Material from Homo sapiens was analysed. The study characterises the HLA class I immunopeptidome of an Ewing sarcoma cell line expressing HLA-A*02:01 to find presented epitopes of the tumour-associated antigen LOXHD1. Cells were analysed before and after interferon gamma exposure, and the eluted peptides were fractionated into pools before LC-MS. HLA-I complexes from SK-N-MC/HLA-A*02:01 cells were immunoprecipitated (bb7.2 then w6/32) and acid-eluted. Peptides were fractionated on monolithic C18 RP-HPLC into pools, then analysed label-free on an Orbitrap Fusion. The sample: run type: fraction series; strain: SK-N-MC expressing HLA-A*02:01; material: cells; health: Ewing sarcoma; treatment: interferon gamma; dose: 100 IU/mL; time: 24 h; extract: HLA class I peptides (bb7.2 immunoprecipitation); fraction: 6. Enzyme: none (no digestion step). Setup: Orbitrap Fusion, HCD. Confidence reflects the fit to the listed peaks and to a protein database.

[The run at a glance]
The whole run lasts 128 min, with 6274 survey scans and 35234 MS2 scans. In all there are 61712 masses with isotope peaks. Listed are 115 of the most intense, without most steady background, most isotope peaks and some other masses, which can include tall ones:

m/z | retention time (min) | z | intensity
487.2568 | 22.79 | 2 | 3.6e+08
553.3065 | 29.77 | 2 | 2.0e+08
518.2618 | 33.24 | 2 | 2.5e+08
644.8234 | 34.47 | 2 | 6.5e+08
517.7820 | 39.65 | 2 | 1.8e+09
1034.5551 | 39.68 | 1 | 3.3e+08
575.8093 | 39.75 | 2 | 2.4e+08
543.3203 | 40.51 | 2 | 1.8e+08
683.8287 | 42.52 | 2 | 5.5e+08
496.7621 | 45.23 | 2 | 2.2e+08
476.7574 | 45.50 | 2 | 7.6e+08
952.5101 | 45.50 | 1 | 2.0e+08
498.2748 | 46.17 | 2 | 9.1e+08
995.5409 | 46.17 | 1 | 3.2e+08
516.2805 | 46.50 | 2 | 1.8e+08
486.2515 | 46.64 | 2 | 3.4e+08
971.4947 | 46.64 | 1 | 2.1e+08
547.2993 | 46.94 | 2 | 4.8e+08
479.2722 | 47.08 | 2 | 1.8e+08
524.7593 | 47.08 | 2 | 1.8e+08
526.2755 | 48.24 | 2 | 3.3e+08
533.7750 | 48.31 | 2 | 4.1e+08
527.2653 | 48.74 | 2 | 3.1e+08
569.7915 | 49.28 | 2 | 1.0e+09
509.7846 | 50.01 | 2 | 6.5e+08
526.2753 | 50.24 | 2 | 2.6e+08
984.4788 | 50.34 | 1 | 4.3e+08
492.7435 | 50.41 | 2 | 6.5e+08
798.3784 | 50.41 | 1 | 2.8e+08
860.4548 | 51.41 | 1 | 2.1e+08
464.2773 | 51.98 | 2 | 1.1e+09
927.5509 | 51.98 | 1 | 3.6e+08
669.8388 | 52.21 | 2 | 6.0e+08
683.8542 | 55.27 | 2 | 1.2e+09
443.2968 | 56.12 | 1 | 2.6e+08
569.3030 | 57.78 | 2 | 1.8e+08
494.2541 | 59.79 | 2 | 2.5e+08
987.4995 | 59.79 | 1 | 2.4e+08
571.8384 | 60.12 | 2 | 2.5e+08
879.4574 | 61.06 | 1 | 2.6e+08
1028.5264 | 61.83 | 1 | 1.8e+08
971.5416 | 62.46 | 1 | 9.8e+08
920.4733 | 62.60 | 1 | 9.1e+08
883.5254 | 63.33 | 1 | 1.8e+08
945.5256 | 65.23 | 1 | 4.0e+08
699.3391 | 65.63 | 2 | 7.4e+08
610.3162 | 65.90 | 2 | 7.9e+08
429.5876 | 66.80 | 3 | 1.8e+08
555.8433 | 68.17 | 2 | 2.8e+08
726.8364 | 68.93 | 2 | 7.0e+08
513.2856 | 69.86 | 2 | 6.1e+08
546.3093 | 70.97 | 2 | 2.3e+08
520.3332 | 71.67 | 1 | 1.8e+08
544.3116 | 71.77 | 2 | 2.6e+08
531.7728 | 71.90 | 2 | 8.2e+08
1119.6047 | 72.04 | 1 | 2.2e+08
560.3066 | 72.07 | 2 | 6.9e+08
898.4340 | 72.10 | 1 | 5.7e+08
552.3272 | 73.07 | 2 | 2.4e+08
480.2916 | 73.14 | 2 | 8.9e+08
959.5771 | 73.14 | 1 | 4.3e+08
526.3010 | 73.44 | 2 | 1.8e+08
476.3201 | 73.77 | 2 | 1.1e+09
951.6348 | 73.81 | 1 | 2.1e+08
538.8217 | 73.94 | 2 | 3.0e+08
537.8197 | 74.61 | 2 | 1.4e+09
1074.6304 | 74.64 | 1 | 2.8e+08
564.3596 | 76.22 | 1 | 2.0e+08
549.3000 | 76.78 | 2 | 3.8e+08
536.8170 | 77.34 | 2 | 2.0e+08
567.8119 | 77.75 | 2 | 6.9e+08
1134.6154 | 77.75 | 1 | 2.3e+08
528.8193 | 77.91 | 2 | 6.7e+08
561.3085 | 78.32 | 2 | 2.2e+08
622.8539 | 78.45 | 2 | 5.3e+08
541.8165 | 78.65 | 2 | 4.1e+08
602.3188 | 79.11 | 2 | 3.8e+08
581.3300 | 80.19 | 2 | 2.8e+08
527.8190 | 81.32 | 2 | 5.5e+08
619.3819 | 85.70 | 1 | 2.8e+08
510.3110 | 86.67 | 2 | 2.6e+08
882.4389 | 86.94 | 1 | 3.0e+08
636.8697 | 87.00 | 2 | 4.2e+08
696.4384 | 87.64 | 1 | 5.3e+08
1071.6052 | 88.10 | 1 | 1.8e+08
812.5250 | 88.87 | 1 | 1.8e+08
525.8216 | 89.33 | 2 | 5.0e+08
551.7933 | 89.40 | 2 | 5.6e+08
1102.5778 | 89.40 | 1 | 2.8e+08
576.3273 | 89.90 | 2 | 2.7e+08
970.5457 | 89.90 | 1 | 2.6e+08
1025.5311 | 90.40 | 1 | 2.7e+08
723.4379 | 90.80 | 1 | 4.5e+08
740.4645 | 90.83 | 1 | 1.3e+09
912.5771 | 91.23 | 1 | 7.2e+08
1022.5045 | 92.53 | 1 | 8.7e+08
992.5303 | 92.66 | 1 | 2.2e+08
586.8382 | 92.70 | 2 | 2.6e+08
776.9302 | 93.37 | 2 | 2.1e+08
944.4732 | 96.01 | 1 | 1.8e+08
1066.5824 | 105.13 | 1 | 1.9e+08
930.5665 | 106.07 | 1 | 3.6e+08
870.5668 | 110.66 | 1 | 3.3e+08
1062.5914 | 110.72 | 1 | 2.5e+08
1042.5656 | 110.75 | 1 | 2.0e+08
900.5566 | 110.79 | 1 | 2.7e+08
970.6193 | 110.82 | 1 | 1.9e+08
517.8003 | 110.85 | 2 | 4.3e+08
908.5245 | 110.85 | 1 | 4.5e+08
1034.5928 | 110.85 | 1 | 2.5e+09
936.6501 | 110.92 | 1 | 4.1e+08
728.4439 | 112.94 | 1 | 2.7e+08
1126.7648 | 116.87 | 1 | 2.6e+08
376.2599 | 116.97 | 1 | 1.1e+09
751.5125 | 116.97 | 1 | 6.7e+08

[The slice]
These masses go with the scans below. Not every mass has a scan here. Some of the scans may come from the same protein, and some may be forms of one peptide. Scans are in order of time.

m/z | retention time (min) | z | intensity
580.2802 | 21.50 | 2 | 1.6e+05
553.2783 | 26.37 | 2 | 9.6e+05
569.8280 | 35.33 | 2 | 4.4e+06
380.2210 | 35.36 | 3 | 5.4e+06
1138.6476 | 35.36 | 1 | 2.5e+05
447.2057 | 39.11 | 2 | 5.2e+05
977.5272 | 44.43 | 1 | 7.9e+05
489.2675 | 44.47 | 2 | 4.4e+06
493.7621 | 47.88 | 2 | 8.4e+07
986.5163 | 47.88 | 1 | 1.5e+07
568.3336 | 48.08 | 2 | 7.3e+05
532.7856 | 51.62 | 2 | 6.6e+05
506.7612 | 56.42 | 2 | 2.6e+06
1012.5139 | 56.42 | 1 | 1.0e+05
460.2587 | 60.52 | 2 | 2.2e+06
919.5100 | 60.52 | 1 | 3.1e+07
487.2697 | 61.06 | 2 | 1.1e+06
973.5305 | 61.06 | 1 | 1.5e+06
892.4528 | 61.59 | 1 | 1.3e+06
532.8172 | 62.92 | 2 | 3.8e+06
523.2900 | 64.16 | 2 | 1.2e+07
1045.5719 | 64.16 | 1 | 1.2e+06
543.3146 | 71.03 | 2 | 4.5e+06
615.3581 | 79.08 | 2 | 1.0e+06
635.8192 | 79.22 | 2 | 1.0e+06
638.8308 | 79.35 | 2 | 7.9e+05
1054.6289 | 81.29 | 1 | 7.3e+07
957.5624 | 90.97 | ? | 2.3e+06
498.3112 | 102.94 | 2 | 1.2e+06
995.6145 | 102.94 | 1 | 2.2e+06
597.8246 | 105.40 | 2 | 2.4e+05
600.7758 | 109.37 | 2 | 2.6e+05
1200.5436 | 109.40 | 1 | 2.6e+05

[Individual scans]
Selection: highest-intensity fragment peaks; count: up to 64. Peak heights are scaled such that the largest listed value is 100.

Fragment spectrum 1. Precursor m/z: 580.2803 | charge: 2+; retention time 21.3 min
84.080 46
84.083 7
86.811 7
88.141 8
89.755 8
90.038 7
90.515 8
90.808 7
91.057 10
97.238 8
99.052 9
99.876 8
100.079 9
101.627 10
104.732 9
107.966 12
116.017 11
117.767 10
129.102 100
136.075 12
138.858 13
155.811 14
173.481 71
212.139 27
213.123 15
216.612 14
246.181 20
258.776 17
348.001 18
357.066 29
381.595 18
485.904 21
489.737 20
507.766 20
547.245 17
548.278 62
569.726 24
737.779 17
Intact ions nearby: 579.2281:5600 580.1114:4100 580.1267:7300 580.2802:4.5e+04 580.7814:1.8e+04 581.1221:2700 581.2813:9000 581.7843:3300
Matched peaks: nothing assigned
Best candidate: none found

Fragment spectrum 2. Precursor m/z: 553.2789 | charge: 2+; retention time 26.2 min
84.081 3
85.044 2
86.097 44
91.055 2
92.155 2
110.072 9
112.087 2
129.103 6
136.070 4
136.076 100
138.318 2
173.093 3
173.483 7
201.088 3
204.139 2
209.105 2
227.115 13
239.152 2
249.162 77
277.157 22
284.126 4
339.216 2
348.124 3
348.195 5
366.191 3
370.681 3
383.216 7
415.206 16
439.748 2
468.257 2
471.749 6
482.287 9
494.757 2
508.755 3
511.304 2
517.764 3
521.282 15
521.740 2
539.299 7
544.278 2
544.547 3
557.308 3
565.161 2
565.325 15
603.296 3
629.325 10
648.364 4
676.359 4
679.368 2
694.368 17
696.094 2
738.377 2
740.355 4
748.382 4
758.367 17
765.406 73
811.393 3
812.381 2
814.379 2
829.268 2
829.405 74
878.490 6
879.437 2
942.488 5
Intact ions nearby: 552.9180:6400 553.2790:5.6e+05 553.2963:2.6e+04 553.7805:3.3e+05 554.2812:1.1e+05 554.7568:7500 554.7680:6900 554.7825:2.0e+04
Matched peaks: 227.115 = y2 +HA; 383.216 = y3 +R; 482.287 = y4 +V; 629.325 = y5 +M(+15.99); 758.367 = y6 +E; 829.405 = y7 +A; 415.206 = y7++; 942.488 = y8 +I; 471.749 = y8++; 277.157 = b2 +YI; 348.195 = b3 +A; 508.755 = b8++; 209.105 = y2-H2O; 366.191 = y3-NH3; 565.325 = y5-CH4SO; 694.368 = y6-CH4SO; 740.355 = y6-H2O; 370.681 = y6-H2O++; 765.406 = y7-CH4SO; 811.393 = y7-H2O; 812.381 = y7-NH3; 878.490 = y8-CH4SO; 439.748 = y8-CH4SO++; 249.162 = a2; 521.282 = prec-CH4SO++; 544.278 = prec-H2O++; 173.093 = internal AE-CO; 201.088 = internal AE; 348.124 = internal AEM(+15.99); 86.097 = immonium L/I; 110.072 = immonium H; 112.087 = immonium R-NH3; 136.076 = immonium Y
Best candidate: YIAEM(+15.99)VRHA - 99%
From: V-type proton ATPase subunit F (ATP6V1F, Q16864)

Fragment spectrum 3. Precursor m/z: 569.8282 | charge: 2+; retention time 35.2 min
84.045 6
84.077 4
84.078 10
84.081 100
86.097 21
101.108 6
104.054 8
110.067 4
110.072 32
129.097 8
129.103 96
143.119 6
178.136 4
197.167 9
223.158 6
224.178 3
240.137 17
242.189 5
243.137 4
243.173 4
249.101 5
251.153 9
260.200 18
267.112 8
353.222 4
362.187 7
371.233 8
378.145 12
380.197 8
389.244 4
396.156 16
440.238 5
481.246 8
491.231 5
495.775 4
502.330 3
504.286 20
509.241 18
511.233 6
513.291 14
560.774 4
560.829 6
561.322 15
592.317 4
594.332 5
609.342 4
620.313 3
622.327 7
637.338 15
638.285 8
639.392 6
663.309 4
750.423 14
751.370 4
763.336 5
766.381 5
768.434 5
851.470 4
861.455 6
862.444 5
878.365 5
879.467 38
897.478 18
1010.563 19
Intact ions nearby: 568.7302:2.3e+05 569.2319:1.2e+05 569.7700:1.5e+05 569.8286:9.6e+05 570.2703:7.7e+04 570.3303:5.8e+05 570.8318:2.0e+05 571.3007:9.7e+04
Matched peaks: 260.200 = y2 +KL; 389.244 = y3 +E; 502.330 = y4 +L; 639.392 = y5 +H; 768.434 = y6 +E; 897.478 = y7 +E; 1010.563 = y8 +L; 242.189 = b2 +KL; 371.233 = b3 +E; 637.338 = b5 +EH; 750.423 = b6 +L; 879.467 = b7 +E; 440.238 = b7++; 504.286 = b8++ +K; 243.173 = y2-NH3; 224.178 = b2-H2O; 353.222 = b3-H2O; 620.313 = b5-NH3; 861.455 = b7-H2O; 862.444 = b7-NH3; 495.775 = b8-NH3++; 101.108 = a1; 609.342 = a5; 851.470 = a7; 560.829 = prec-H2O++; 561.322 = prec-NH3++; 362.187 = internal EHL-H2O; 378.145 = internal EEH-H2O; 380.197 = internal EHL; 396.156 = internal EEH; 509.241 = internal LEEH; 84.045 = immonium E-H2O; 84.081 = immonium K-NH3; 86.097 = immonium L/I; 110.072 = immonium H
Best candidate: KLEEHLEKL - 99%
From: Protein Hook homolog 3 (HOOK3, Q86VS8)

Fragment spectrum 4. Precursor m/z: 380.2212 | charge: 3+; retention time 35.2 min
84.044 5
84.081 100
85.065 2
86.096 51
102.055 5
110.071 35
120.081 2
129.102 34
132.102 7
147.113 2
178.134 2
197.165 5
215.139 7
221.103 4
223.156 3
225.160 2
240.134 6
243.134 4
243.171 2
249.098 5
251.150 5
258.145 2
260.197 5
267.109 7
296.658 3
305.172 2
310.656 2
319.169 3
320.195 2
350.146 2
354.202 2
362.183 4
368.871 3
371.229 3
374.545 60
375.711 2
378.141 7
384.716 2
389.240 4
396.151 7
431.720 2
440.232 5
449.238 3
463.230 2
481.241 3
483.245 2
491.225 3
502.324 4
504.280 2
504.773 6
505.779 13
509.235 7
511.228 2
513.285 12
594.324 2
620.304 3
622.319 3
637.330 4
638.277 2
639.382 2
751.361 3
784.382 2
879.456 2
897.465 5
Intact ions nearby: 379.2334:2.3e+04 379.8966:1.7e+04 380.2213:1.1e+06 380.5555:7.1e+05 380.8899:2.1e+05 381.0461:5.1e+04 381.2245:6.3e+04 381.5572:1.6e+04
The same neutral mass as scan 3, at another charge and at about the same time. The peaks in common include that scan's b7, b7++, b8++, y2, y3, y4, y5 and y7.
Matched peaks: 132.102 = y1 +L; 260.197 = y2 +K; 389.240 = y3 +E; 502.324 = y4 +L; 639.382 = y5 +H; 320.195 = y5++; 384.716 = y6++ +E; 897.465 = y7 +E; 449.238 = y7++; 505.779 = y8++ +L; 371.229 = b3 +KLE; 637.330 = b5 +EH; 319.169 = b5++; 375.711 = b6++ +L; 879.456 = b7 +E; 440.232 = b7++; 504.280 = b8++ +K; 243.171 = y2-NH3; 225.160 = b2-NH3; 354.202 = b3-NH3; 483.245 = b4-NH3; 620.304 = b5-NH3; 310.656 = b5-NH3++; 431.720 = b7-NH3++; 374.545 = prec-NH3+++; 215.139 = internal LE-CO; 223.156 = internal HL-CO; 240.134 = internal EK-H2O; 243.134 = internal LE; 249.098 = internal EH-H2O; 251.150 = internal HL; 258.145 = internal EK; 267.109 = internal EH; 378.141 = internal EEH-H2O; 396.151 = internal EEH; 509.235 = internal LEEH; 84.044 = immonium E-H2O; 84.081 = immonium K-NH3; 86.096 = immonium L/I; 102.055 = immonium E; 110.071 = immonium H
Best candidate: KLEEHLEKL - 99%
From: Protein Hook homolog 3 (HOOK3, Q86VS8)

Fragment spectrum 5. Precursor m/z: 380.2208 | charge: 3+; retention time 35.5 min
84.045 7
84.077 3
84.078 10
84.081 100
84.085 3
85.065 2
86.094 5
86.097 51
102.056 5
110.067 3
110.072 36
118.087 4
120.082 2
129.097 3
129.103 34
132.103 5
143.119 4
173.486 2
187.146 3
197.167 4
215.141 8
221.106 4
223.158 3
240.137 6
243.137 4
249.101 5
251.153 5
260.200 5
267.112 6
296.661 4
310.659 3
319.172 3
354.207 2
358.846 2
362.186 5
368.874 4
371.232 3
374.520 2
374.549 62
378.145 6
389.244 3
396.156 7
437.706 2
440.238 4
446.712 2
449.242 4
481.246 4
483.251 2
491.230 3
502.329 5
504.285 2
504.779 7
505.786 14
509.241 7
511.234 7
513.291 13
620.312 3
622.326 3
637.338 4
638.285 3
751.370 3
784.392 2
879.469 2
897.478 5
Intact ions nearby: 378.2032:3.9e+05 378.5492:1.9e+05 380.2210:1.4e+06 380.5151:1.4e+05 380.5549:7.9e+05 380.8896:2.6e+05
The same precursor as scan 4 and at about the same time. Shared peaks include scan 4's b8++, y1, y2, y3, y4, y7, y7++ and y8++.
Matched peaks: 132.103 = y1 +L; 260.200 = y2 +K; 389.244 = y3 +E; 502.329 = y4 +L; 897.478 = y7 +EEH; 449.242 = y7++; 505.786 = y8++ +L; 371.232 = b3 +KLE; 637.338 = b5 +EH; 319.172 = b5++; 879.469 = b7 +LE; 440.238 = b7++; 504.285 = b8++ +K; 354.207 = b3-NH3; 483.251 = b4-NH3; 620.312 = b5-NH3; 310.659 = b5-NH3++; 374.549 = prec-NH3+++; 215.141 = internal LE-CO; 223.158 = internal HL-CO; 243.137 = internal LE; 249.101 = internal EH-H2O; 251.153 = internal HL; 267.112 = internal EH; 378.145 = internal EEH-H2O; 396.156 = internal EEH; 509.241 = internal LEEH; 84.045 = immonium E-H2O; 84.081 = immonium K-NH3; 86.097 = immonium L/I; 102.056 = immonium E; 110.072 = immonium H
Best candidate: KLEEHLEKL - 99%
From: Protein Hook homolog 3 (HOOK3, Q86VS8)

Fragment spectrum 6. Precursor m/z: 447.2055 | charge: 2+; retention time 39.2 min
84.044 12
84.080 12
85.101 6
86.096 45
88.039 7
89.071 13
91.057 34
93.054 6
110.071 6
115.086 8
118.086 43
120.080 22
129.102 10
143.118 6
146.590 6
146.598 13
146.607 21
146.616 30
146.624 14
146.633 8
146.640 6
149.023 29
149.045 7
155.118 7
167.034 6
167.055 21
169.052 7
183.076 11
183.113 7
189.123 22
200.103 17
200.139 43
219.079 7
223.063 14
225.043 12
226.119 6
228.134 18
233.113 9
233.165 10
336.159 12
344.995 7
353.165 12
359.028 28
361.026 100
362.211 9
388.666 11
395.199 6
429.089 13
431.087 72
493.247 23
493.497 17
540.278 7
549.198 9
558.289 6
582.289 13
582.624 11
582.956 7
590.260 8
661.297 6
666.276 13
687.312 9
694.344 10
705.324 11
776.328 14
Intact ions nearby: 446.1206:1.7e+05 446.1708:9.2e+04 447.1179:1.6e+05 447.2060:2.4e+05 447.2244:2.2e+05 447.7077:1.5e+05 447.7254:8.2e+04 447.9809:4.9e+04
Matched peaks: 118.086 = y1 +V; 233.113 = y2 +D; 666.276 = y7; 228.134 = b2 +LN; 590.260 = b6; 661.297 = b7 +A; 776.328 = b8 +D; 200.139 = a2; 86.096 = immonium L/I; 88.039 = immonium D
Best candidate: LNGM(+15.99)TGADV - 45%; else NIASGM(+15.99)ADV - 15%
More than one peptide fits the precursor and some of the fragments.
Likely also present: AQSGTIM(+15.99)AV (2+, m/z 447.22): 189.123 = y2; 200.103 = b2; 336.159 = y3; 558.289 = b6; 694.344 = y7; 705.324 = b7

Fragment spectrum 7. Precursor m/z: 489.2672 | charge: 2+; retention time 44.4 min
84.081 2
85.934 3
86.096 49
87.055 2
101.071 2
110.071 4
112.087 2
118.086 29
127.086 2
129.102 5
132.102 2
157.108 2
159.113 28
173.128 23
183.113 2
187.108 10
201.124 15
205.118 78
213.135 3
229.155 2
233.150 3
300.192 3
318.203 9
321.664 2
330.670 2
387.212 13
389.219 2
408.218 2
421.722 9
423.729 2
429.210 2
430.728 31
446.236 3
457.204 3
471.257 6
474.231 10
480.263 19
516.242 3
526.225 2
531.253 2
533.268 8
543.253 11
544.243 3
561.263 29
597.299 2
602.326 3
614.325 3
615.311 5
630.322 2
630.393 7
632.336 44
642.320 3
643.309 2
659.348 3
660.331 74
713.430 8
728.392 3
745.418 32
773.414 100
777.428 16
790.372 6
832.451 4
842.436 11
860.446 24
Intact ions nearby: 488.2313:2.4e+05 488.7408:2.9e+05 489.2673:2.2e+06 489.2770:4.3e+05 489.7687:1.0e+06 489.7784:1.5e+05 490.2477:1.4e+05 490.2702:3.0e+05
Matched peaks: 118.086 = y1 +V; 205.118 = y2 +S; 318.203 = y3 +L; 474.231 = b4; 561.263 = b5 +S; 660.331 = b6 +V; 330.670 = b6++; 773.414 = b7 +L; 387.212 = b7++; 860.446 = b8 +S; 430.728 = b8++; 187.108 = y2-H2O; 300.192 = y3-H2O; 457.204 = b4-NH3; 543.253 = b5-H2O; 642.320 = b6-H2O; 643.309 = b6-NH3; 321.664 = b6-H2O++; 842.436 = b8-H2O; 421.722 = b8-H2O++; 446.236 = a4; 533.268 = a5; 632.336 = a6; 745.418 = a7; 832.451 = a8; 480.263 = prec-H2O++; 173.128 = internal LS-CO; 183.113 = internal LS-H2O; 201.124 = internal LS; 86.096 = immonium L/I; 112.087 = immonium R-NH3
Best candidate: RTSESVLSV - 95%
From: U3 small nucleolar RNA-associated protein 15 homolog (UTP15, Q8TED0)

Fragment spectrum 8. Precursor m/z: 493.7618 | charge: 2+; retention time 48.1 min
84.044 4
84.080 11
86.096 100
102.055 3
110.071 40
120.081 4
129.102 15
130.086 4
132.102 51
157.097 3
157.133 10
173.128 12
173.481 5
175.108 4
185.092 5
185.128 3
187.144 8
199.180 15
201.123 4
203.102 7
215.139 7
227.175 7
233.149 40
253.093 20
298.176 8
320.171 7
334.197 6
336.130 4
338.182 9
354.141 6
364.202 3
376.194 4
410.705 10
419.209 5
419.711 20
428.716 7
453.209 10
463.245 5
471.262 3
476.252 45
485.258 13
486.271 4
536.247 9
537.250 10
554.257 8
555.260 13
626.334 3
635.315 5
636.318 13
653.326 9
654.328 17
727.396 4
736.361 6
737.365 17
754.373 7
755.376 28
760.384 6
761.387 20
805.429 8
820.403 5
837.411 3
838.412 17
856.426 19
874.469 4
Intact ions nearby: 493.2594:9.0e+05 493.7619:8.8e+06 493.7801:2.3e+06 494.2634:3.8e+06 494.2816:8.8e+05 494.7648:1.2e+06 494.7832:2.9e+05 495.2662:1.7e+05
Matched peaks: 132.102 = y1 +L; 233.149 = y2 +T; 334.197 = y3 +T; 201.123 = b2 +SL; 338.182 = b3 +H; 453.209 = b4 +D; 554.257 = b5 +T; 653.326 = b6 +V; 754.373 = b7 +T; 215.139 = y2-H2O; 320.171 = b3-H2O; 536.247 = b5-H2O; 635.315 = b6-H2O; 736.361 = b7-H2O; 837.411 = b8-H2O; 419.209 = b8-H2O++; 173.128 = a2; 175.108 = internal TT-CO; 185.092 = internal TT-H2O; 203.102 = internal TT; 253.093 = internal HD; 336.130 = internal HDT-H2O; 354.141 = internal HDT; 86.096 = immonium L/I; 110.071 = immonium H
Best candidate: SLHDTVTTL - 99%
From: Vacuolar protein sorting-associated protein 16 homolog (VPS16, Q9H269)

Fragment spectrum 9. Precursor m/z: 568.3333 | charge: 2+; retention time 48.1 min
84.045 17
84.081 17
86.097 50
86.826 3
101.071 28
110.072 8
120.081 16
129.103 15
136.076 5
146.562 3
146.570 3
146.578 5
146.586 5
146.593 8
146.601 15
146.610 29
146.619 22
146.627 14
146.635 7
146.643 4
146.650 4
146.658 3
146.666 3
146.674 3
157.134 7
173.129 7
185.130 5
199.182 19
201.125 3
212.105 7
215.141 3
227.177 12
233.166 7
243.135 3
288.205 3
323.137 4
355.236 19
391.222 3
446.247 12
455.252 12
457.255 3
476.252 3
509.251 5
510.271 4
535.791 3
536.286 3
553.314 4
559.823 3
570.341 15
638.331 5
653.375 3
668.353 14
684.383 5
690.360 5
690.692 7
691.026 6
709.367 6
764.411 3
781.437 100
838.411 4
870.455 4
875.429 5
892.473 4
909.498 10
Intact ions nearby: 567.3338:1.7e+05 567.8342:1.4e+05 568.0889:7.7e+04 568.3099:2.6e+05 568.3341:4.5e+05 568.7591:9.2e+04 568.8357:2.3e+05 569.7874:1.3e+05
Matched peaks: 288.205 = y2 +RI; 570.341 = y5 +PNA; 684.383 = y6 +N; 781.437 = y7 +P; 391.222 = y7++; 909.498 = y8 +Q; 455.252 = y8++; 227.177 = b2 +LL; 355.236 = b3 +Q; 553.314 = y5-NH3; 764.411 = y7-NH3; 892.473 = y8-NH3; 199.182 = a2; 559.823 = prec-NH3++; 212.105 = internal PN; 84.045 = immonium Q-NH3; 86.097 = immonium L/I; 101.071 = immonium Q
Best candidate: LLQPNPNARI - 99%
From: Endophilin-B1 (SH3GLB1, Q9Y371)

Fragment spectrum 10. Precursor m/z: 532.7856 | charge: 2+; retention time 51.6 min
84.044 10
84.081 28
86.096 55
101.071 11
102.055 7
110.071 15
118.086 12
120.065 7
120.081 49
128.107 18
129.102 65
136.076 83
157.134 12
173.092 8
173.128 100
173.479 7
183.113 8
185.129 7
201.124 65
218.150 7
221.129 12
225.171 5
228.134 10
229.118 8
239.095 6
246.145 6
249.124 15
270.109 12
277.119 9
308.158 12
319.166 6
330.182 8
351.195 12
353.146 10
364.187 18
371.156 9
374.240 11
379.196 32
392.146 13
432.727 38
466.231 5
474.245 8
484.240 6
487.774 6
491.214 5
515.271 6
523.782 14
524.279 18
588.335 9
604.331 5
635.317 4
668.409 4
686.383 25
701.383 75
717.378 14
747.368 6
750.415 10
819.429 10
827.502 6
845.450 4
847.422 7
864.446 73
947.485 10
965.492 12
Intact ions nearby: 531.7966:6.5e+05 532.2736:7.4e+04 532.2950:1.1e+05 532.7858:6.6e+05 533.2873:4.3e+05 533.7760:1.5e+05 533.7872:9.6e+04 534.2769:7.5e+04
Matched peaks: 118.086 = y1 +V; 246.145 = y2 +Q; 374.240 = y3 +K; 588.335 = y5 +DV; 717.378 = y6 +E; 864.446 = y7 +F; 432.727 = y7++; 965.492 = y8 +T; 201.124 = b2 +VT; 819.429 = b7; 947.485 = b8 +Q; 474.245 = b8++; 228.134 = y2-H2O; 229.118 = y2-NH3; 847.422 = y7-NH3; 183.113 = b2-H2O; 330.182 = b3-H2O; 173.128 = a2; 523.782 = prec-H2O++; 221.129 = internal TF-CO; 249.124 = internal TF; 277.119 = internal FE; 392.146 = internal FED; 491.214 = internal FEDV; 84.044 = immonium E-H2O; 84.081 = immonium K-NH3; 101.071 = immonium Q; 102.055 = immonium E; 120.081 = immonium F; 524.279 = prec-H2O++ isotope
Best candidate: VTFEDVKQV - 99%
From: Electrogenic aspartate/glutamate antiporter SLC25A13, mitochondrial (SLC25A13, Q9UJS0)

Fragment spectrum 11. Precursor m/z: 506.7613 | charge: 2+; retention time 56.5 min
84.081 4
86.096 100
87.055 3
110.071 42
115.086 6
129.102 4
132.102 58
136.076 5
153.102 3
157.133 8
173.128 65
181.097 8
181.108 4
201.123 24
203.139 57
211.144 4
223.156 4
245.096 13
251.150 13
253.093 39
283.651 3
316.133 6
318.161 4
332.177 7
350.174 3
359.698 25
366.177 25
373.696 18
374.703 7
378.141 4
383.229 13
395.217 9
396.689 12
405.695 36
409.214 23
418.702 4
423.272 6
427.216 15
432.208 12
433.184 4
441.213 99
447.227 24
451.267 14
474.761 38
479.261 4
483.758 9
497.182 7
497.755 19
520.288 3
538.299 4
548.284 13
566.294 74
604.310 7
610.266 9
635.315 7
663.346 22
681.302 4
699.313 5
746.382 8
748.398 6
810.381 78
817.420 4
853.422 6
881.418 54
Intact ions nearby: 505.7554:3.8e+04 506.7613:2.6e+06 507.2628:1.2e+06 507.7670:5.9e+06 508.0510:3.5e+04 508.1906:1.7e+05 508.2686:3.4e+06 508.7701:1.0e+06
Matched peaks: 132.102 = y1 +L; 203.139 = y2 +A; 350.174 = y3 +M(+15.99); 447.227 = y4 +P; 699.313 = y6 +HD; 201.123 = b2 +SL; 451.267 = b4 +LH; 566.294 = b5 +D; 283.651 = b5++; 663.346 = b6 +P; 332.177 = b6++; 810.381 = b7 +M(+15.99); 405.695 = b7++; 881.418 = b8 +A; 441.213 = b8++; 383.229 = y4-CH4SO; 635.315 = y6-CH4SO; 681.302 = y6-H2O; 748.398 = y7-CH4SO; 548.284 = b5-H2O; 746.382 = b7-CH4SO; 396.689 = b7-H2O++; 817.420 = b8-CH4SO; 432.208 = b8-H2O++; 173.128 = a2; 423.272 = a4; 538.299 = a5; 853.422 = a8; 474.761 = prec-CH4SO++; 497.755 = prec-H2O++; 223.156 = internal LH-CO; 245.096 = internal PM(+15.99); 251.150 = internal LH; 253.093 = internal HD; 316.133 = internal PM(+15.99)A; 366.177 = internal LHD; 479.261 = internal LLHD; 497.182 = internal HDPM(+15.99); 86.096 = immonium L/I; 110.071 = immonium H
Best candidate: SLLHDPM(+15.99)AL - 99%
From: AP-5 complex subunit beta-1 (AP5B1, Q2VPB7)

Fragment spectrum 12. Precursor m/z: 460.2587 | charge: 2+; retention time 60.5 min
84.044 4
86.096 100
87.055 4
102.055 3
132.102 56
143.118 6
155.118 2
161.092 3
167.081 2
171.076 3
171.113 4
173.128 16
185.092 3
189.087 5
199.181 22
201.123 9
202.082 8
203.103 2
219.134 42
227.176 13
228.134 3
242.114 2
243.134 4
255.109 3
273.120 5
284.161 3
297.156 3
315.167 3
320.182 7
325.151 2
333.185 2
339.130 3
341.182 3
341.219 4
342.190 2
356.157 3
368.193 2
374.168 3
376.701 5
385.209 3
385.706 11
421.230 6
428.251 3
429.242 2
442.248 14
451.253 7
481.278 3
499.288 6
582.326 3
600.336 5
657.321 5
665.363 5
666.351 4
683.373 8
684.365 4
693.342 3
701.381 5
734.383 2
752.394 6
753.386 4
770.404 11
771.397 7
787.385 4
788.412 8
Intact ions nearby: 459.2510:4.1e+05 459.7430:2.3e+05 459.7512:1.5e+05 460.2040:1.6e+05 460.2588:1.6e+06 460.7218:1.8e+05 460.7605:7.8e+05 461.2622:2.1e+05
Matched peaks: 132.102 = y1 +L; 219.134 = y2 +S; 320.182 = y3 +T; 421.230 = y4 +T; 693.342 = y7 +NSA; 227.176 = b2 +LL; 341.219 = b3 +N; 428.251 = b4 +S; 499.288 = b5 +A; 600.336 = b6 +T; 701.381 = b7 +T; 788.412 = b8 +S; 201.123 = y2-H2O; 481.278 = b5-H2O; 582.326 = b6-H2O; 683.373 = b7-H2O; 770.404 = b8-H2O; 199.181 = a2; 451.253 = prec-H2O++; 161.092 = internal TS-CO; 171.076 = internal TS-H2O; 185.092 = internal TT-H2O; 189.087 = internal TS; 202.082 = internal NS; 203.103 = internal TT; 228.134 = internal LN; 255.109 = internal NSA-H2O; 273.120 = internal NSA; 297.156 = internal LNS-H2O; 315.167 = internal LNS; 374.168 = internal NSAT; 86.096 = immonium L/I; 87.055 = immonium N
Best candidate: LLNSATTSL - 99%
From: T-complex protein 1 subunit delta (CCT4, P50991)

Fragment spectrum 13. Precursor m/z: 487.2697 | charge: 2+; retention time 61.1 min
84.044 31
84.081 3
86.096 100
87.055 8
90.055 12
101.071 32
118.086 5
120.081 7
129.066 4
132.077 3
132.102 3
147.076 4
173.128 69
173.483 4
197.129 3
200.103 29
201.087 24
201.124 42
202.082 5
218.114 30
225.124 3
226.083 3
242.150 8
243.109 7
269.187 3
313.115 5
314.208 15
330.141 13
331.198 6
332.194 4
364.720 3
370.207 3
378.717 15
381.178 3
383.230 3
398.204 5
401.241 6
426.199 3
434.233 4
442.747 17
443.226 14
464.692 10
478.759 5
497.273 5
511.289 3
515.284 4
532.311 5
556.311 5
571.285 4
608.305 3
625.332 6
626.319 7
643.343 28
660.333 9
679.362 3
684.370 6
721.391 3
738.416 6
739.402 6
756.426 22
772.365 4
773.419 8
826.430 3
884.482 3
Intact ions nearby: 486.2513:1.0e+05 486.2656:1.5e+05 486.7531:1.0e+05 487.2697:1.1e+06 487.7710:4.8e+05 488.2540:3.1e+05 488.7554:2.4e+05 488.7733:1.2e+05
Matched peaks: 90.055 = y1 +A; 218.114 = y2 +Q; 331.198 = y3 +I; 660.333 = y6 +SNQ; 773.419 = y7 +I; 201.124 = b2 +SL; 314.208 = b3 +I; 401.241 = b4 +S; 515.284 = b5 +N; 643.343 = b6 +Q; 756.426 = b7 +I; 884.482 = b8 +Q; 200.103 = y2-H2O; 201.087 = y2-NH3; 383.230 = b4-H2O; 497.273 = b5-H2O; 625.332 = b6-H2O; 626.319 = b6-NH3; 738.416 = b7-H2O; 739.402 = b7-NH3; 173.128 = a2; 478.759 = prec-NH3++; 202.082 = internal SN; 242.150 = internal QI; 243.109 = internal NQ; 330.141 = internal SNQ; 370.207 = internal QIQ; 443.226 = internal ISNQ; 84.044 = immonium Q-NH3; 86.096 = immonium L/I; 87.055 = immonium N; 101.071 = immonium Q
Best candidate: SLISNQIQA - 99%
From: Importin-8 (IPO8, O15397)

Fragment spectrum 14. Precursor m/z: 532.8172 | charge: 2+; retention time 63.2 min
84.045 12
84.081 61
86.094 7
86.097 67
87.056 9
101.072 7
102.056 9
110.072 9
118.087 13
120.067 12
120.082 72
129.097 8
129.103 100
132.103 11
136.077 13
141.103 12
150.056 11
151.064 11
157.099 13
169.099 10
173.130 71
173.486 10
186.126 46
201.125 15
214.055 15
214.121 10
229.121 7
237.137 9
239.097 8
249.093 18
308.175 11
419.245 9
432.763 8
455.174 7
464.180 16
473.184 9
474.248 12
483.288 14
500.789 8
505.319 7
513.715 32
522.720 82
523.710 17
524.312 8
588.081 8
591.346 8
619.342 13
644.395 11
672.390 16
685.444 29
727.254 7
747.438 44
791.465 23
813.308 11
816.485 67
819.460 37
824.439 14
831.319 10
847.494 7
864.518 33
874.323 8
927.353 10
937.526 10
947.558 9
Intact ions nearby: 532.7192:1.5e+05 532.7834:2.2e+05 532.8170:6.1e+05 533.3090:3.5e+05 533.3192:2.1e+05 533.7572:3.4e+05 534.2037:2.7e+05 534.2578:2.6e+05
Matched peaks: 118.087 = y1 +V; 864.518 = y7; 432.763 = y7++; 201.125 = b2 +SL; 672.390 = b6; 819.460 = b7 +F; 947.558 = b8 +K; 847.494 = y7-NH3; 173.130 = a2; 644.395 = a6; 791.465 = a7; 524.312 = prec-NH3++; 619.342 = internal PRAFF; 747.438 = internal PRAFFK; 84.081 = immonium K-NH3; 86.097 = immonium L/I; 120.082 = immonium F
Best candidate: SLPRAFFKV - 95%
From: BBSome complex member BBS1 (BBS1, Q8NFJ9)

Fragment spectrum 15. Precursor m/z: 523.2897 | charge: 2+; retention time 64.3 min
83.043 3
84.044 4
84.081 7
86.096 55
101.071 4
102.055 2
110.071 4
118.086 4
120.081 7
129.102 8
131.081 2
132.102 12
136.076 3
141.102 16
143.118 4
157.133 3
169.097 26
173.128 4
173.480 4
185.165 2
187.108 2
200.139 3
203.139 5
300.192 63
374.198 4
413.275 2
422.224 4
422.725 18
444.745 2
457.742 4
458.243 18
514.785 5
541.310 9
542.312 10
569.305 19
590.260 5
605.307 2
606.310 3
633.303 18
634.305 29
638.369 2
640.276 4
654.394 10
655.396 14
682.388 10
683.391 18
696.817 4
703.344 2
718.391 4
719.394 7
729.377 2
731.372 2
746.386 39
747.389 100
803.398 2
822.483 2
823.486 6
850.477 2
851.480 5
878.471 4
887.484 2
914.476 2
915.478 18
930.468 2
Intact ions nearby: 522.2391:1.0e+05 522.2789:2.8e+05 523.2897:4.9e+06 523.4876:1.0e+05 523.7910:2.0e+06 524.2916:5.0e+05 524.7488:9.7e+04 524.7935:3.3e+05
Matched peaks: 132.102 = y1 +L; 203.139 = y2 +A; 300.192 = y3 +P; 413.275 = y4 +L; 633.303 = b5; 746.386 = b6 +L; 422.224 = b7++ +P; 914.476 = b8 +A; 457.742 = b8++; 569.305 = b5-CH4SO; 682.388 = b6-CH4SO; 850.477 = b8-CH4SO; 605.307 = a5; 718.391 = a6; 84.044 = immonium E-H2O; 86.096 = immonium L/I; 102.055 = immonium E
Best candidate: RM(+15.99)LSELPAL - 99%
From: Ribosomal biogenesis protein LAS1L (LAS1L, Q9Y4W2)

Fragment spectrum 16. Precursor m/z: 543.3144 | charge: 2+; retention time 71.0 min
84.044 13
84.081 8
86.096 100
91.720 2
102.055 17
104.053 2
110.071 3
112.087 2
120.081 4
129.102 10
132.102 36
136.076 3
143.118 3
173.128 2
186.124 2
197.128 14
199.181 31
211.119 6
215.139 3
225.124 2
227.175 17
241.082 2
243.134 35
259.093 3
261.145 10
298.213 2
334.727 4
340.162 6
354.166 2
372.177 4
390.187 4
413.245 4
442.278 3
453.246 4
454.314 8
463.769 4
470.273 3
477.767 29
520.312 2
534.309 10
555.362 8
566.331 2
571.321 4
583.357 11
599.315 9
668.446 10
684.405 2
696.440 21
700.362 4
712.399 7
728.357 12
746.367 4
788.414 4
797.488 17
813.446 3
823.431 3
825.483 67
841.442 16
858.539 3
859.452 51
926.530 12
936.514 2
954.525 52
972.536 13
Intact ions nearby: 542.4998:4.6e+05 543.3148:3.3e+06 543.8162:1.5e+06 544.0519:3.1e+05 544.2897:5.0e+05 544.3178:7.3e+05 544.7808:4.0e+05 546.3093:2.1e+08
Matched peaks: 132.102 = y1 +L; 261.145 = y2 +E; 390.187 = y3 +E; 788.414 = y6 +REL; 859.452 = y7 +A; 972.536 = y8 +L; 227.175 = b2 +LL; 298.213 = b3 +A; 454.314 = b4 +R; 583.357 = b5 +E; 696.440 = b6 +L; 825.483 = b7 +E; 413.245 = b7++; 954.525 = b8 +E; 477.767 = b8++; 243.134 = y2-H2O; 372.177 = y3-H2O; 841.442 = y7-H2O; 566.331 = b5-NH3; 936.514 = b8-H2O; 199.181 = a2; 555.362 = a5; 668.446 = a6; 797.488 = a7; 926.530 = a8; 534.309 = prec-H2O++; 241.082 = internal EE-H2O; 259.093 = internal EE; 470.273 = internal LARE; 84.044 = immonium E-H2O; 86.096 = immonium L/I; 102.055 = immonium E; 112.087 = immonium R-NH3
Best candidate: LLARELEEL - 99%
From: Trichoplein keratin filament-binding protein (TCHP, Q9BT92)

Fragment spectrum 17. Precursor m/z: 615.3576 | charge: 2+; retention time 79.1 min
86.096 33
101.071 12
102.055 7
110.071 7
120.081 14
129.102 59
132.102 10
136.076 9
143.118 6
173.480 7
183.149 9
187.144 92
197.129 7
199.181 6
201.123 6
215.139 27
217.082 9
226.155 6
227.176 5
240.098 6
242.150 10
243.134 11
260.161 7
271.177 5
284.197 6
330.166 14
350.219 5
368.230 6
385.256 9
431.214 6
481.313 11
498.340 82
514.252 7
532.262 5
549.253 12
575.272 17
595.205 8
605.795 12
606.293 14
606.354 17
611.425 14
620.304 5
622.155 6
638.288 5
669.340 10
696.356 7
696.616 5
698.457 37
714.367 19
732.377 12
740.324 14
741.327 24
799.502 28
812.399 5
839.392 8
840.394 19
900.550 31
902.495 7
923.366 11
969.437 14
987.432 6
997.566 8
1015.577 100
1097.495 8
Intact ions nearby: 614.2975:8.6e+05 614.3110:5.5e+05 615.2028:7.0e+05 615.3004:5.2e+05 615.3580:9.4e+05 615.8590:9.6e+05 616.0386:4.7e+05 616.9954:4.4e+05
Matched peaks: 132.102 = y1 +L; 498.340 = y4 +PLR; 611.425 = y5 +I; 698.457 = y6 +S; 799.502 = y7 +T; 900.550 = y8 +T; 1015.577 = y9 +D; 215.139 = b2 +TL; 330.166 = b3 +D; 431.214 = b4 +T; 532.262 = b5 +T; 732.377 = b7 +SI; 271.177 = y2-NH3; 481.313 = y4-NH3; 997.566 = y9-H2O; 197.129 = b2-H2O; 514.252 = b5-H2O; 714.367 = b7-H2O; 187.144 = a2; 606.354 = prec-H2O++; 201.123 = internal SI; 217.082 = internal DT; 86.096 = immonium L/I
Best candidate: TLDTTSIPLRL - 99%
From: Leucine-rich repeat and WD repeat-containing protein 1 (LRWD1, Q9UFC0)

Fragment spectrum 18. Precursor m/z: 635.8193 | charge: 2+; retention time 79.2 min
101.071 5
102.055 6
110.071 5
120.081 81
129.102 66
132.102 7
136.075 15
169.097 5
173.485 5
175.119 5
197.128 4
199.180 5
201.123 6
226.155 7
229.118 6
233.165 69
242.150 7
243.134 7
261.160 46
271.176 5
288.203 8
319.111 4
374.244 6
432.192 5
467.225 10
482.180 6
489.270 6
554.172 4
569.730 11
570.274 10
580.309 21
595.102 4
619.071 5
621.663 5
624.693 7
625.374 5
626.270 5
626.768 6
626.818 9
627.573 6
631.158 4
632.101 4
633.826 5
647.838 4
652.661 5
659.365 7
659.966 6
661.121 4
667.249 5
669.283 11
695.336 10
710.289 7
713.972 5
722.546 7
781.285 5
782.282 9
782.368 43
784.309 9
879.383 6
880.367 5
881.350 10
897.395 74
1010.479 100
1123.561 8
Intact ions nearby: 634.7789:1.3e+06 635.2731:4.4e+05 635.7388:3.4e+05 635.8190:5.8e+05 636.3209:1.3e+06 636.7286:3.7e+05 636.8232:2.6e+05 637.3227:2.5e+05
Matched peaks: 132.102 = y1 +L; 288.203 = y2 +R; 580.309 = y4 +YE; 695.336 = y5 +D; 782.368 = y6 +S; 897.395 = y7 +D; 1010.479 = y8 +L; 1123.561 = y9 +L; 261.160 = b2 +FL; 374.244 = b3 +L; 489.270 = b4 +D; 570.274 = b9++; 271.176 = y2-NH3; 879.383 = y7-H2O; 880.367 = y7-NH3; 233.165 = a2; 626.818 = prec-H2O++; 201.123 = internal LD-CO; 229.118 = internal LD; 102.055 = immonium E; 120.081 = immonium F; 136.075 = immonium Y
Best candidate: FLLDSDYERL - 50%; else FLLDSDYERI - 50%
These differ only by I and L, which have the same mass.
From: Myotubularin-related protein 13 (SBF2, Q86WG5) (or a close relative)

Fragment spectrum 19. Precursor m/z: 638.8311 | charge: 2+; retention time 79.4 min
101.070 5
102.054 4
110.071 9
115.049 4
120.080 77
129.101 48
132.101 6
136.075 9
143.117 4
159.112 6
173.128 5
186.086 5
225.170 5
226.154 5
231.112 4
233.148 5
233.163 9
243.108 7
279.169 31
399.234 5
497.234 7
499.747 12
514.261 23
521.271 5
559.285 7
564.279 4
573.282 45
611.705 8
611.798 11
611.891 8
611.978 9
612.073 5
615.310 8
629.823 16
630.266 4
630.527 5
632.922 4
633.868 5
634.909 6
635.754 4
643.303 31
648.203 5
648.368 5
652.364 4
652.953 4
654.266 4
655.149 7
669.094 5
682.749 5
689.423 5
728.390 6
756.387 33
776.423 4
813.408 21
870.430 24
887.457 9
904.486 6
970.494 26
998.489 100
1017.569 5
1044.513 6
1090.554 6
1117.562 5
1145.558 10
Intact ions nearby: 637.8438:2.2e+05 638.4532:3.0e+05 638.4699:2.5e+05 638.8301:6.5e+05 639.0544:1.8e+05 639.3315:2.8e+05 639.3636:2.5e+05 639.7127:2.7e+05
Matched peaks: 132.101 = y1 +L; 279.169 = y2 +F; 521.271 = y5 +GGQ; 399.234 = b3 +RLE; 514.261 = b4 +D; 643.303 = b5 +E; 756.387 = b6 +L; 813.408 = b7 +G; 870.430 = b8 +G; 998.489 = b9 +Q; 499.747 = b9++; 1145.558 = b10 +F; 573.282 = b10++; 497.234 = b4-NH3; 564.279 = b10-H2O++; 615.310 = a5; 728.390 = a6; 970.494 = a9; 1117.562 = a10; 629.823 = prec-H2O++; 115.049 = internal GG; 186.086 = internal GQ; 243.108 = internal GGQ; 101.070 = immonium Q; 102.054 = immonium E; 120.080 = immonium F
Best candidate: RLEDELGGQFL - 99%
From: Vacuolar protein sorting-associated protein 16 homolog (VPS16, Q9H269)

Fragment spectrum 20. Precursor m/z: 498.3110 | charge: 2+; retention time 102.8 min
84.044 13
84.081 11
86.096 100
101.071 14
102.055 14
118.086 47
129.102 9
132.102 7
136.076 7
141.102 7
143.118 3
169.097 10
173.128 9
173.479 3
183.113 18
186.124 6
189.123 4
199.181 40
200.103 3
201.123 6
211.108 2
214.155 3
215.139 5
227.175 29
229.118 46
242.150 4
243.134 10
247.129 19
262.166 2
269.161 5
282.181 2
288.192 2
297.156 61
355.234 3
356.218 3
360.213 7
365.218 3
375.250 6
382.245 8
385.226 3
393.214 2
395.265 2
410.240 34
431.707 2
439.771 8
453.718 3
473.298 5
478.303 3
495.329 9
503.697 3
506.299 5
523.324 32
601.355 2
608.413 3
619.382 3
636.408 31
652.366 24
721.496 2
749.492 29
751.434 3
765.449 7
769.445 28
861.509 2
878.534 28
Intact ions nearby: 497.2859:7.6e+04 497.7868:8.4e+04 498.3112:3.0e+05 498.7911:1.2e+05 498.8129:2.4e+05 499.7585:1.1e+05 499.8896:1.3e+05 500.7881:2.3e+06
Matched peaks: 118.086 = y1 +V; 247.129 = y2 +E; 360.213 = y3 +L; 473.298 = y4 +L; 601.355 = y5 +Q; 769.445 = y7 +PA; 227.175 = b2 +IL; 395.265 = b4 +PA; 523.324 = b5 +Q; 636.408 = b6 +L; 749.492 = b7 +L; 878.534 = b8 +E; 229.118 = y2-H2O; 751.434 = y7-H2O; 506.299 = b5-NH3; 619.382 = b6-NH3; 861.509 = b8-NH3; 199.181 = a2; 495.329 = a5; 608.413 = a6; 721.496 = a7; 141.102 = internal PA-CO; 169.097 = internal PA; 200.103 = internal AQ; 214.155 = internal QL-CO; 215.139 = internal LE-CO; 242.150 = internal QL; 243.134 = internal LE; 282.181 = internal LPA; 297.156 = internal PAQ; 355.234 = internal QLL; 356.218 = internal LLE; 410.240 = internal LPAQ; 652.366 = internal PAQLLE; 84.044 = immonium E-H2O; 86.096 = immonium L/I; 101.071 = immonium Q; 102.055 = immonium E
Best candidate: ILPAQLLEV - 99%
From: Myotubularin-related protein 13 (SBF2, Q86WG5) (or a close relative)

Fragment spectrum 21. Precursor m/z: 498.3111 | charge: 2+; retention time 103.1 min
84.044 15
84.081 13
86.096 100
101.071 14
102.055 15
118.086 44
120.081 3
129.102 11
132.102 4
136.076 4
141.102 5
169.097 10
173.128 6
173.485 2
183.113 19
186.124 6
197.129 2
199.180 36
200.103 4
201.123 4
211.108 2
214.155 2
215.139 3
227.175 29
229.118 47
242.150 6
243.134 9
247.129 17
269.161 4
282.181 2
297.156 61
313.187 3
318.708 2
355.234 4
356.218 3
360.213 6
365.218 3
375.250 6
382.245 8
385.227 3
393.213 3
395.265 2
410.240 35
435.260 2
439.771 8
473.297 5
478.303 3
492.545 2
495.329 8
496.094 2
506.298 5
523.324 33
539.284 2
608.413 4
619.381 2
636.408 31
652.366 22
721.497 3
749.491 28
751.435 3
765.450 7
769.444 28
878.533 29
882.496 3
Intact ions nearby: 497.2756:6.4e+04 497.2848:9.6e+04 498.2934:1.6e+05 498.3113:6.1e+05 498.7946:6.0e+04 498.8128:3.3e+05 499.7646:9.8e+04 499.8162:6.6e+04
The same precursor as scan 20 and at about the same time. The peaks in common include scan 20's b6, b7, b8, y1, y2, y3, y4 and y7.
Matched peaks: 118.086 = y1 +V; 247.129 = y2 +E; 360.213 = y3 +L; 473.297 = y4 +L; 769.444 = y7 +PAQ; 227.175 = b2 +IL; 395.265 = b4 +PA; 523.324 = b5 +Q; 636.408 = b6 +L; 749.491 = b7 +L; 878.533 = b8 +E; 229.118 = y2-H2O; 751.435 = y7-H2O; 506.298 = b5-NH3; 619.381 = b6-NH3; 199.180 = a2; 495.329 = a5; 608.413 = a6; 721.497 = a7; 141.102 = internal PA-CO; 169.097 = internal PA; 200.103 = internal AQ; 214.155 = internal QL-CO; 215.139 = internal LE-CO; 242.150 = internal QL; 243.134 = internal LE; 282.181 = internal LPA; 297.156 = internal PAQ; 313.187 = internal AQL; 355.234 = internal QLL; 356.218 = internal LLE; 410.240 = internal LPAQ; 652.366 = internal PAQLLE; 84.044 = immonium E-H2O; 86.096 = immonium L/I; 101.071 = immonium Q; 102.055 = immonium E
Best candidate: ILPAQLLEV - 99%
From: Myotubularin-related protein 13 (SBF2, Q86WG5) (or a close relative)

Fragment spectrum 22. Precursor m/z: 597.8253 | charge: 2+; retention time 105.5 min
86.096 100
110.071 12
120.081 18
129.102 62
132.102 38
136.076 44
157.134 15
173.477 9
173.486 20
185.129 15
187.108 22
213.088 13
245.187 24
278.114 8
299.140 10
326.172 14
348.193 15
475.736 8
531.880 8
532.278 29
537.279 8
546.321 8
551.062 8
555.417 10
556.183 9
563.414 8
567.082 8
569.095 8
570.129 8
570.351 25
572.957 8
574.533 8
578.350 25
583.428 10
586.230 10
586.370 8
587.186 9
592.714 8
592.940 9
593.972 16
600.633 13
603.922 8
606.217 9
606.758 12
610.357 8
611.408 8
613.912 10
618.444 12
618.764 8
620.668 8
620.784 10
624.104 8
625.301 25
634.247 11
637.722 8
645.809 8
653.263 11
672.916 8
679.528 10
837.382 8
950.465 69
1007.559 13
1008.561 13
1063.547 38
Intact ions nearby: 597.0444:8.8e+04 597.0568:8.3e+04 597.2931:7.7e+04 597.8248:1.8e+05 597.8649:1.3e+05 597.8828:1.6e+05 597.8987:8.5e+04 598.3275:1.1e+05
Matched peaks: 132.102 = y1 +L; 245.187 = y2 +L; 570.351 = y5 +PDL; 185.129 = b2 +AL; 348.193 = b3 +Y; 625.301 = b5 +YN; 837.382 = b7 +PD; 950.465 = b8 +L; 1063.547 = b9 +L; 157.134 = a2; 213.088 = internal PD; 278.114 = internal YN; 326.172 = internal PDL; 86.096 = immonium L/I; 136.076 = immonium Y
Best candidate: ALYYNPDLLL - 99%
From: Importin-8 (IPO8, O15397)

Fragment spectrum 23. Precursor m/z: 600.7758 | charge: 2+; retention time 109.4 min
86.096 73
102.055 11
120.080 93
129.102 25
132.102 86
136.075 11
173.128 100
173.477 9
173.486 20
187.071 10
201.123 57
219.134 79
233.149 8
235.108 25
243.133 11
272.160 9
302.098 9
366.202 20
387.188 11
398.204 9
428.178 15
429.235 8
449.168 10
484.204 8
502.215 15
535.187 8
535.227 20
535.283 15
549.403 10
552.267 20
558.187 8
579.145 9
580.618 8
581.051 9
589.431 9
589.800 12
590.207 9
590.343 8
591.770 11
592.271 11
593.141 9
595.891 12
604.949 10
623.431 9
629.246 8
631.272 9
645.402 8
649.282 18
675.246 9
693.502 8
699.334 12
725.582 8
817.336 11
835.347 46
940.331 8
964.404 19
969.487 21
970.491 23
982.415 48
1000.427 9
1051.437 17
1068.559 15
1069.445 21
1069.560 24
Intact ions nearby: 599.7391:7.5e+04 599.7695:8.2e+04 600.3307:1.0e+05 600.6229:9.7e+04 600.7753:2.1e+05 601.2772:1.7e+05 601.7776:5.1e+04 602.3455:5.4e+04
Matched peaks: 132.102 = y1 +L; 219.134 = y2 +S; 366.202 = y3 +F; 552.267 = y5 +GE; 699.334 = y6 +F; 1000.427 = y9 +ADD; 201.123 = b2 +SL; 272.160 = b3 +A; 387.188 = b4 +D; 502.215 = b5 +D; 649.282 = b6 +F; 835.347 = b8 +GE; 982.415 = b9 +F; 1069.445 = b10 +S; 484.204 = b5-H2O; 631.272 = b6-H2O; 817.336 = b8-H2O; 964.404 = b9-H2O; 1051.437 = b10-H2O; 173.128 = a2; 591.770 = prec-H2O++; 187.071 = internal AD; 235.108 = internal FS; 302.098 = internal ADD; 449.168 = internal ADDF; 86.096 = immonium L/I; 102.055 = immonium E; 120.080 = immonium F; 592.271 = prec-H2O++ isotope
Best candidate: SLADDFGEFSL - 99%
From: Synergin gamma (SYNRG, Q9UMZ2)

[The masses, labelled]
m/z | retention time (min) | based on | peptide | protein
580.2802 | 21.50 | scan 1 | no label | -
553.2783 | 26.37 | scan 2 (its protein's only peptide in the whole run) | YIAEM(+15.99)VRHA | ATP6V1F (rests on one peptide)
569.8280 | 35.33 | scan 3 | KLEEHLEKL | HOOK3
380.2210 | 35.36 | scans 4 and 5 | KLEEHLEKL | HOOK3
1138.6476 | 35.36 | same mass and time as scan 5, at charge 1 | KLEEHLEKL | HOOK3
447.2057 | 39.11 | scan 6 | LNGM(+15.99)TGADV (only a guess) | -
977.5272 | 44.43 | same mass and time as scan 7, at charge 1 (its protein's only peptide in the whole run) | RTSESVLSV | UTP15 (rests on one peptide)
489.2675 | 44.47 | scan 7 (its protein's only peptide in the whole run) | RTSESVLSV | UTP15 (rests on one peptide)
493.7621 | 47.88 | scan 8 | SLHDTVTTL | VPS16
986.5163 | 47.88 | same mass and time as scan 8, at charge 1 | SLHDTVTTL | VPS16
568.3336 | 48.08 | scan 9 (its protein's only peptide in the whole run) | LLQPNPNARI | SH3GLB1 (rests on one peptide)
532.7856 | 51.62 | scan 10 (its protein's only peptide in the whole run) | VTFEDVKQV | SLC25A13 (rests on one peptide)
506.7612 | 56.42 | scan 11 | SLLHDPM(+15.99)AL | AP5B1
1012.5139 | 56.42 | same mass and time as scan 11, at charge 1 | SLLHDPM(+15.99)AL | AP5B1
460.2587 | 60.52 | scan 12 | LLNSATTSL | CCT4
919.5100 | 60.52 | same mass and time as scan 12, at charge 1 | LLNSATTSL | CCT4
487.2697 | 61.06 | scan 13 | SLISNQIQA | IPO8
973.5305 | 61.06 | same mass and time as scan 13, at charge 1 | SLISNQIQA | IPO8
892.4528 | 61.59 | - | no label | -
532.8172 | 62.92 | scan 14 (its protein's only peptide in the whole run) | SLPRAFFKV | BBS1 (rests on one peptide)
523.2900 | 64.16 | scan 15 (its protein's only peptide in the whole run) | RM(+15.99)LSELPAL | LAS1L (rests on one peptide)
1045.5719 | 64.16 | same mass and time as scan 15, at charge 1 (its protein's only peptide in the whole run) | RM(+15.99)LSELPAL | LAS1L (rests on one peptide)
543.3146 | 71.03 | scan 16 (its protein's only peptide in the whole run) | LLARELEEL | TCHP (rests on one peptide)
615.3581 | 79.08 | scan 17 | TLDTTSIPLRL | LRWD1
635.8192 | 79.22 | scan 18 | FLLDSDYERL (I or L uncertain) | SBF2 (or a close relative)
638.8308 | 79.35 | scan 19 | RLEDELGGQFL | VPS16
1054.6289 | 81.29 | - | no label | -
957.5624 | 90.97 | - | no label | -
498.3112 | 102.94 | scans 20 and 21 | ILPAQLLEV | SBF2 (or a close relative)
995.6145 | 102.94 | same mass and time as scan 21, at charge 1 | ILPAQLLEV | SBF2 (or a close relative)
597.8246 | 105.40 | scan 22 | ALYYNPDLLL | IPO8
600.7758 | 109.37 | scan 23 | SLADDFGEFSL | SYNRG
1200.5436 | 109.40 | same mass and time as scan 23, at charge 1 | SLADDFGEFSL | SYNRG

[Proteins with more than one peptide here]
- Scans 8 and 19: 2 peptides of Vacuolar protein sorting-associated protein 16 homolog (VPS16, Q9H269). These scans cover residues 682-692 and 695-703 of its 839 residues.
- Scans 13 and 22: 2 peptides of Importin-8 (IPO8, O15397). These scans cover residues 524-532 and 789-798 of its 1037 residues.
- Scans 18, 20 and 21: 2 peptides of Myotubularin-related protein 13 (SBF2, Q86WG5). These scans cover residues 257-265 and 1512-1521 of its 1849 residues. Each could also come from a close relative.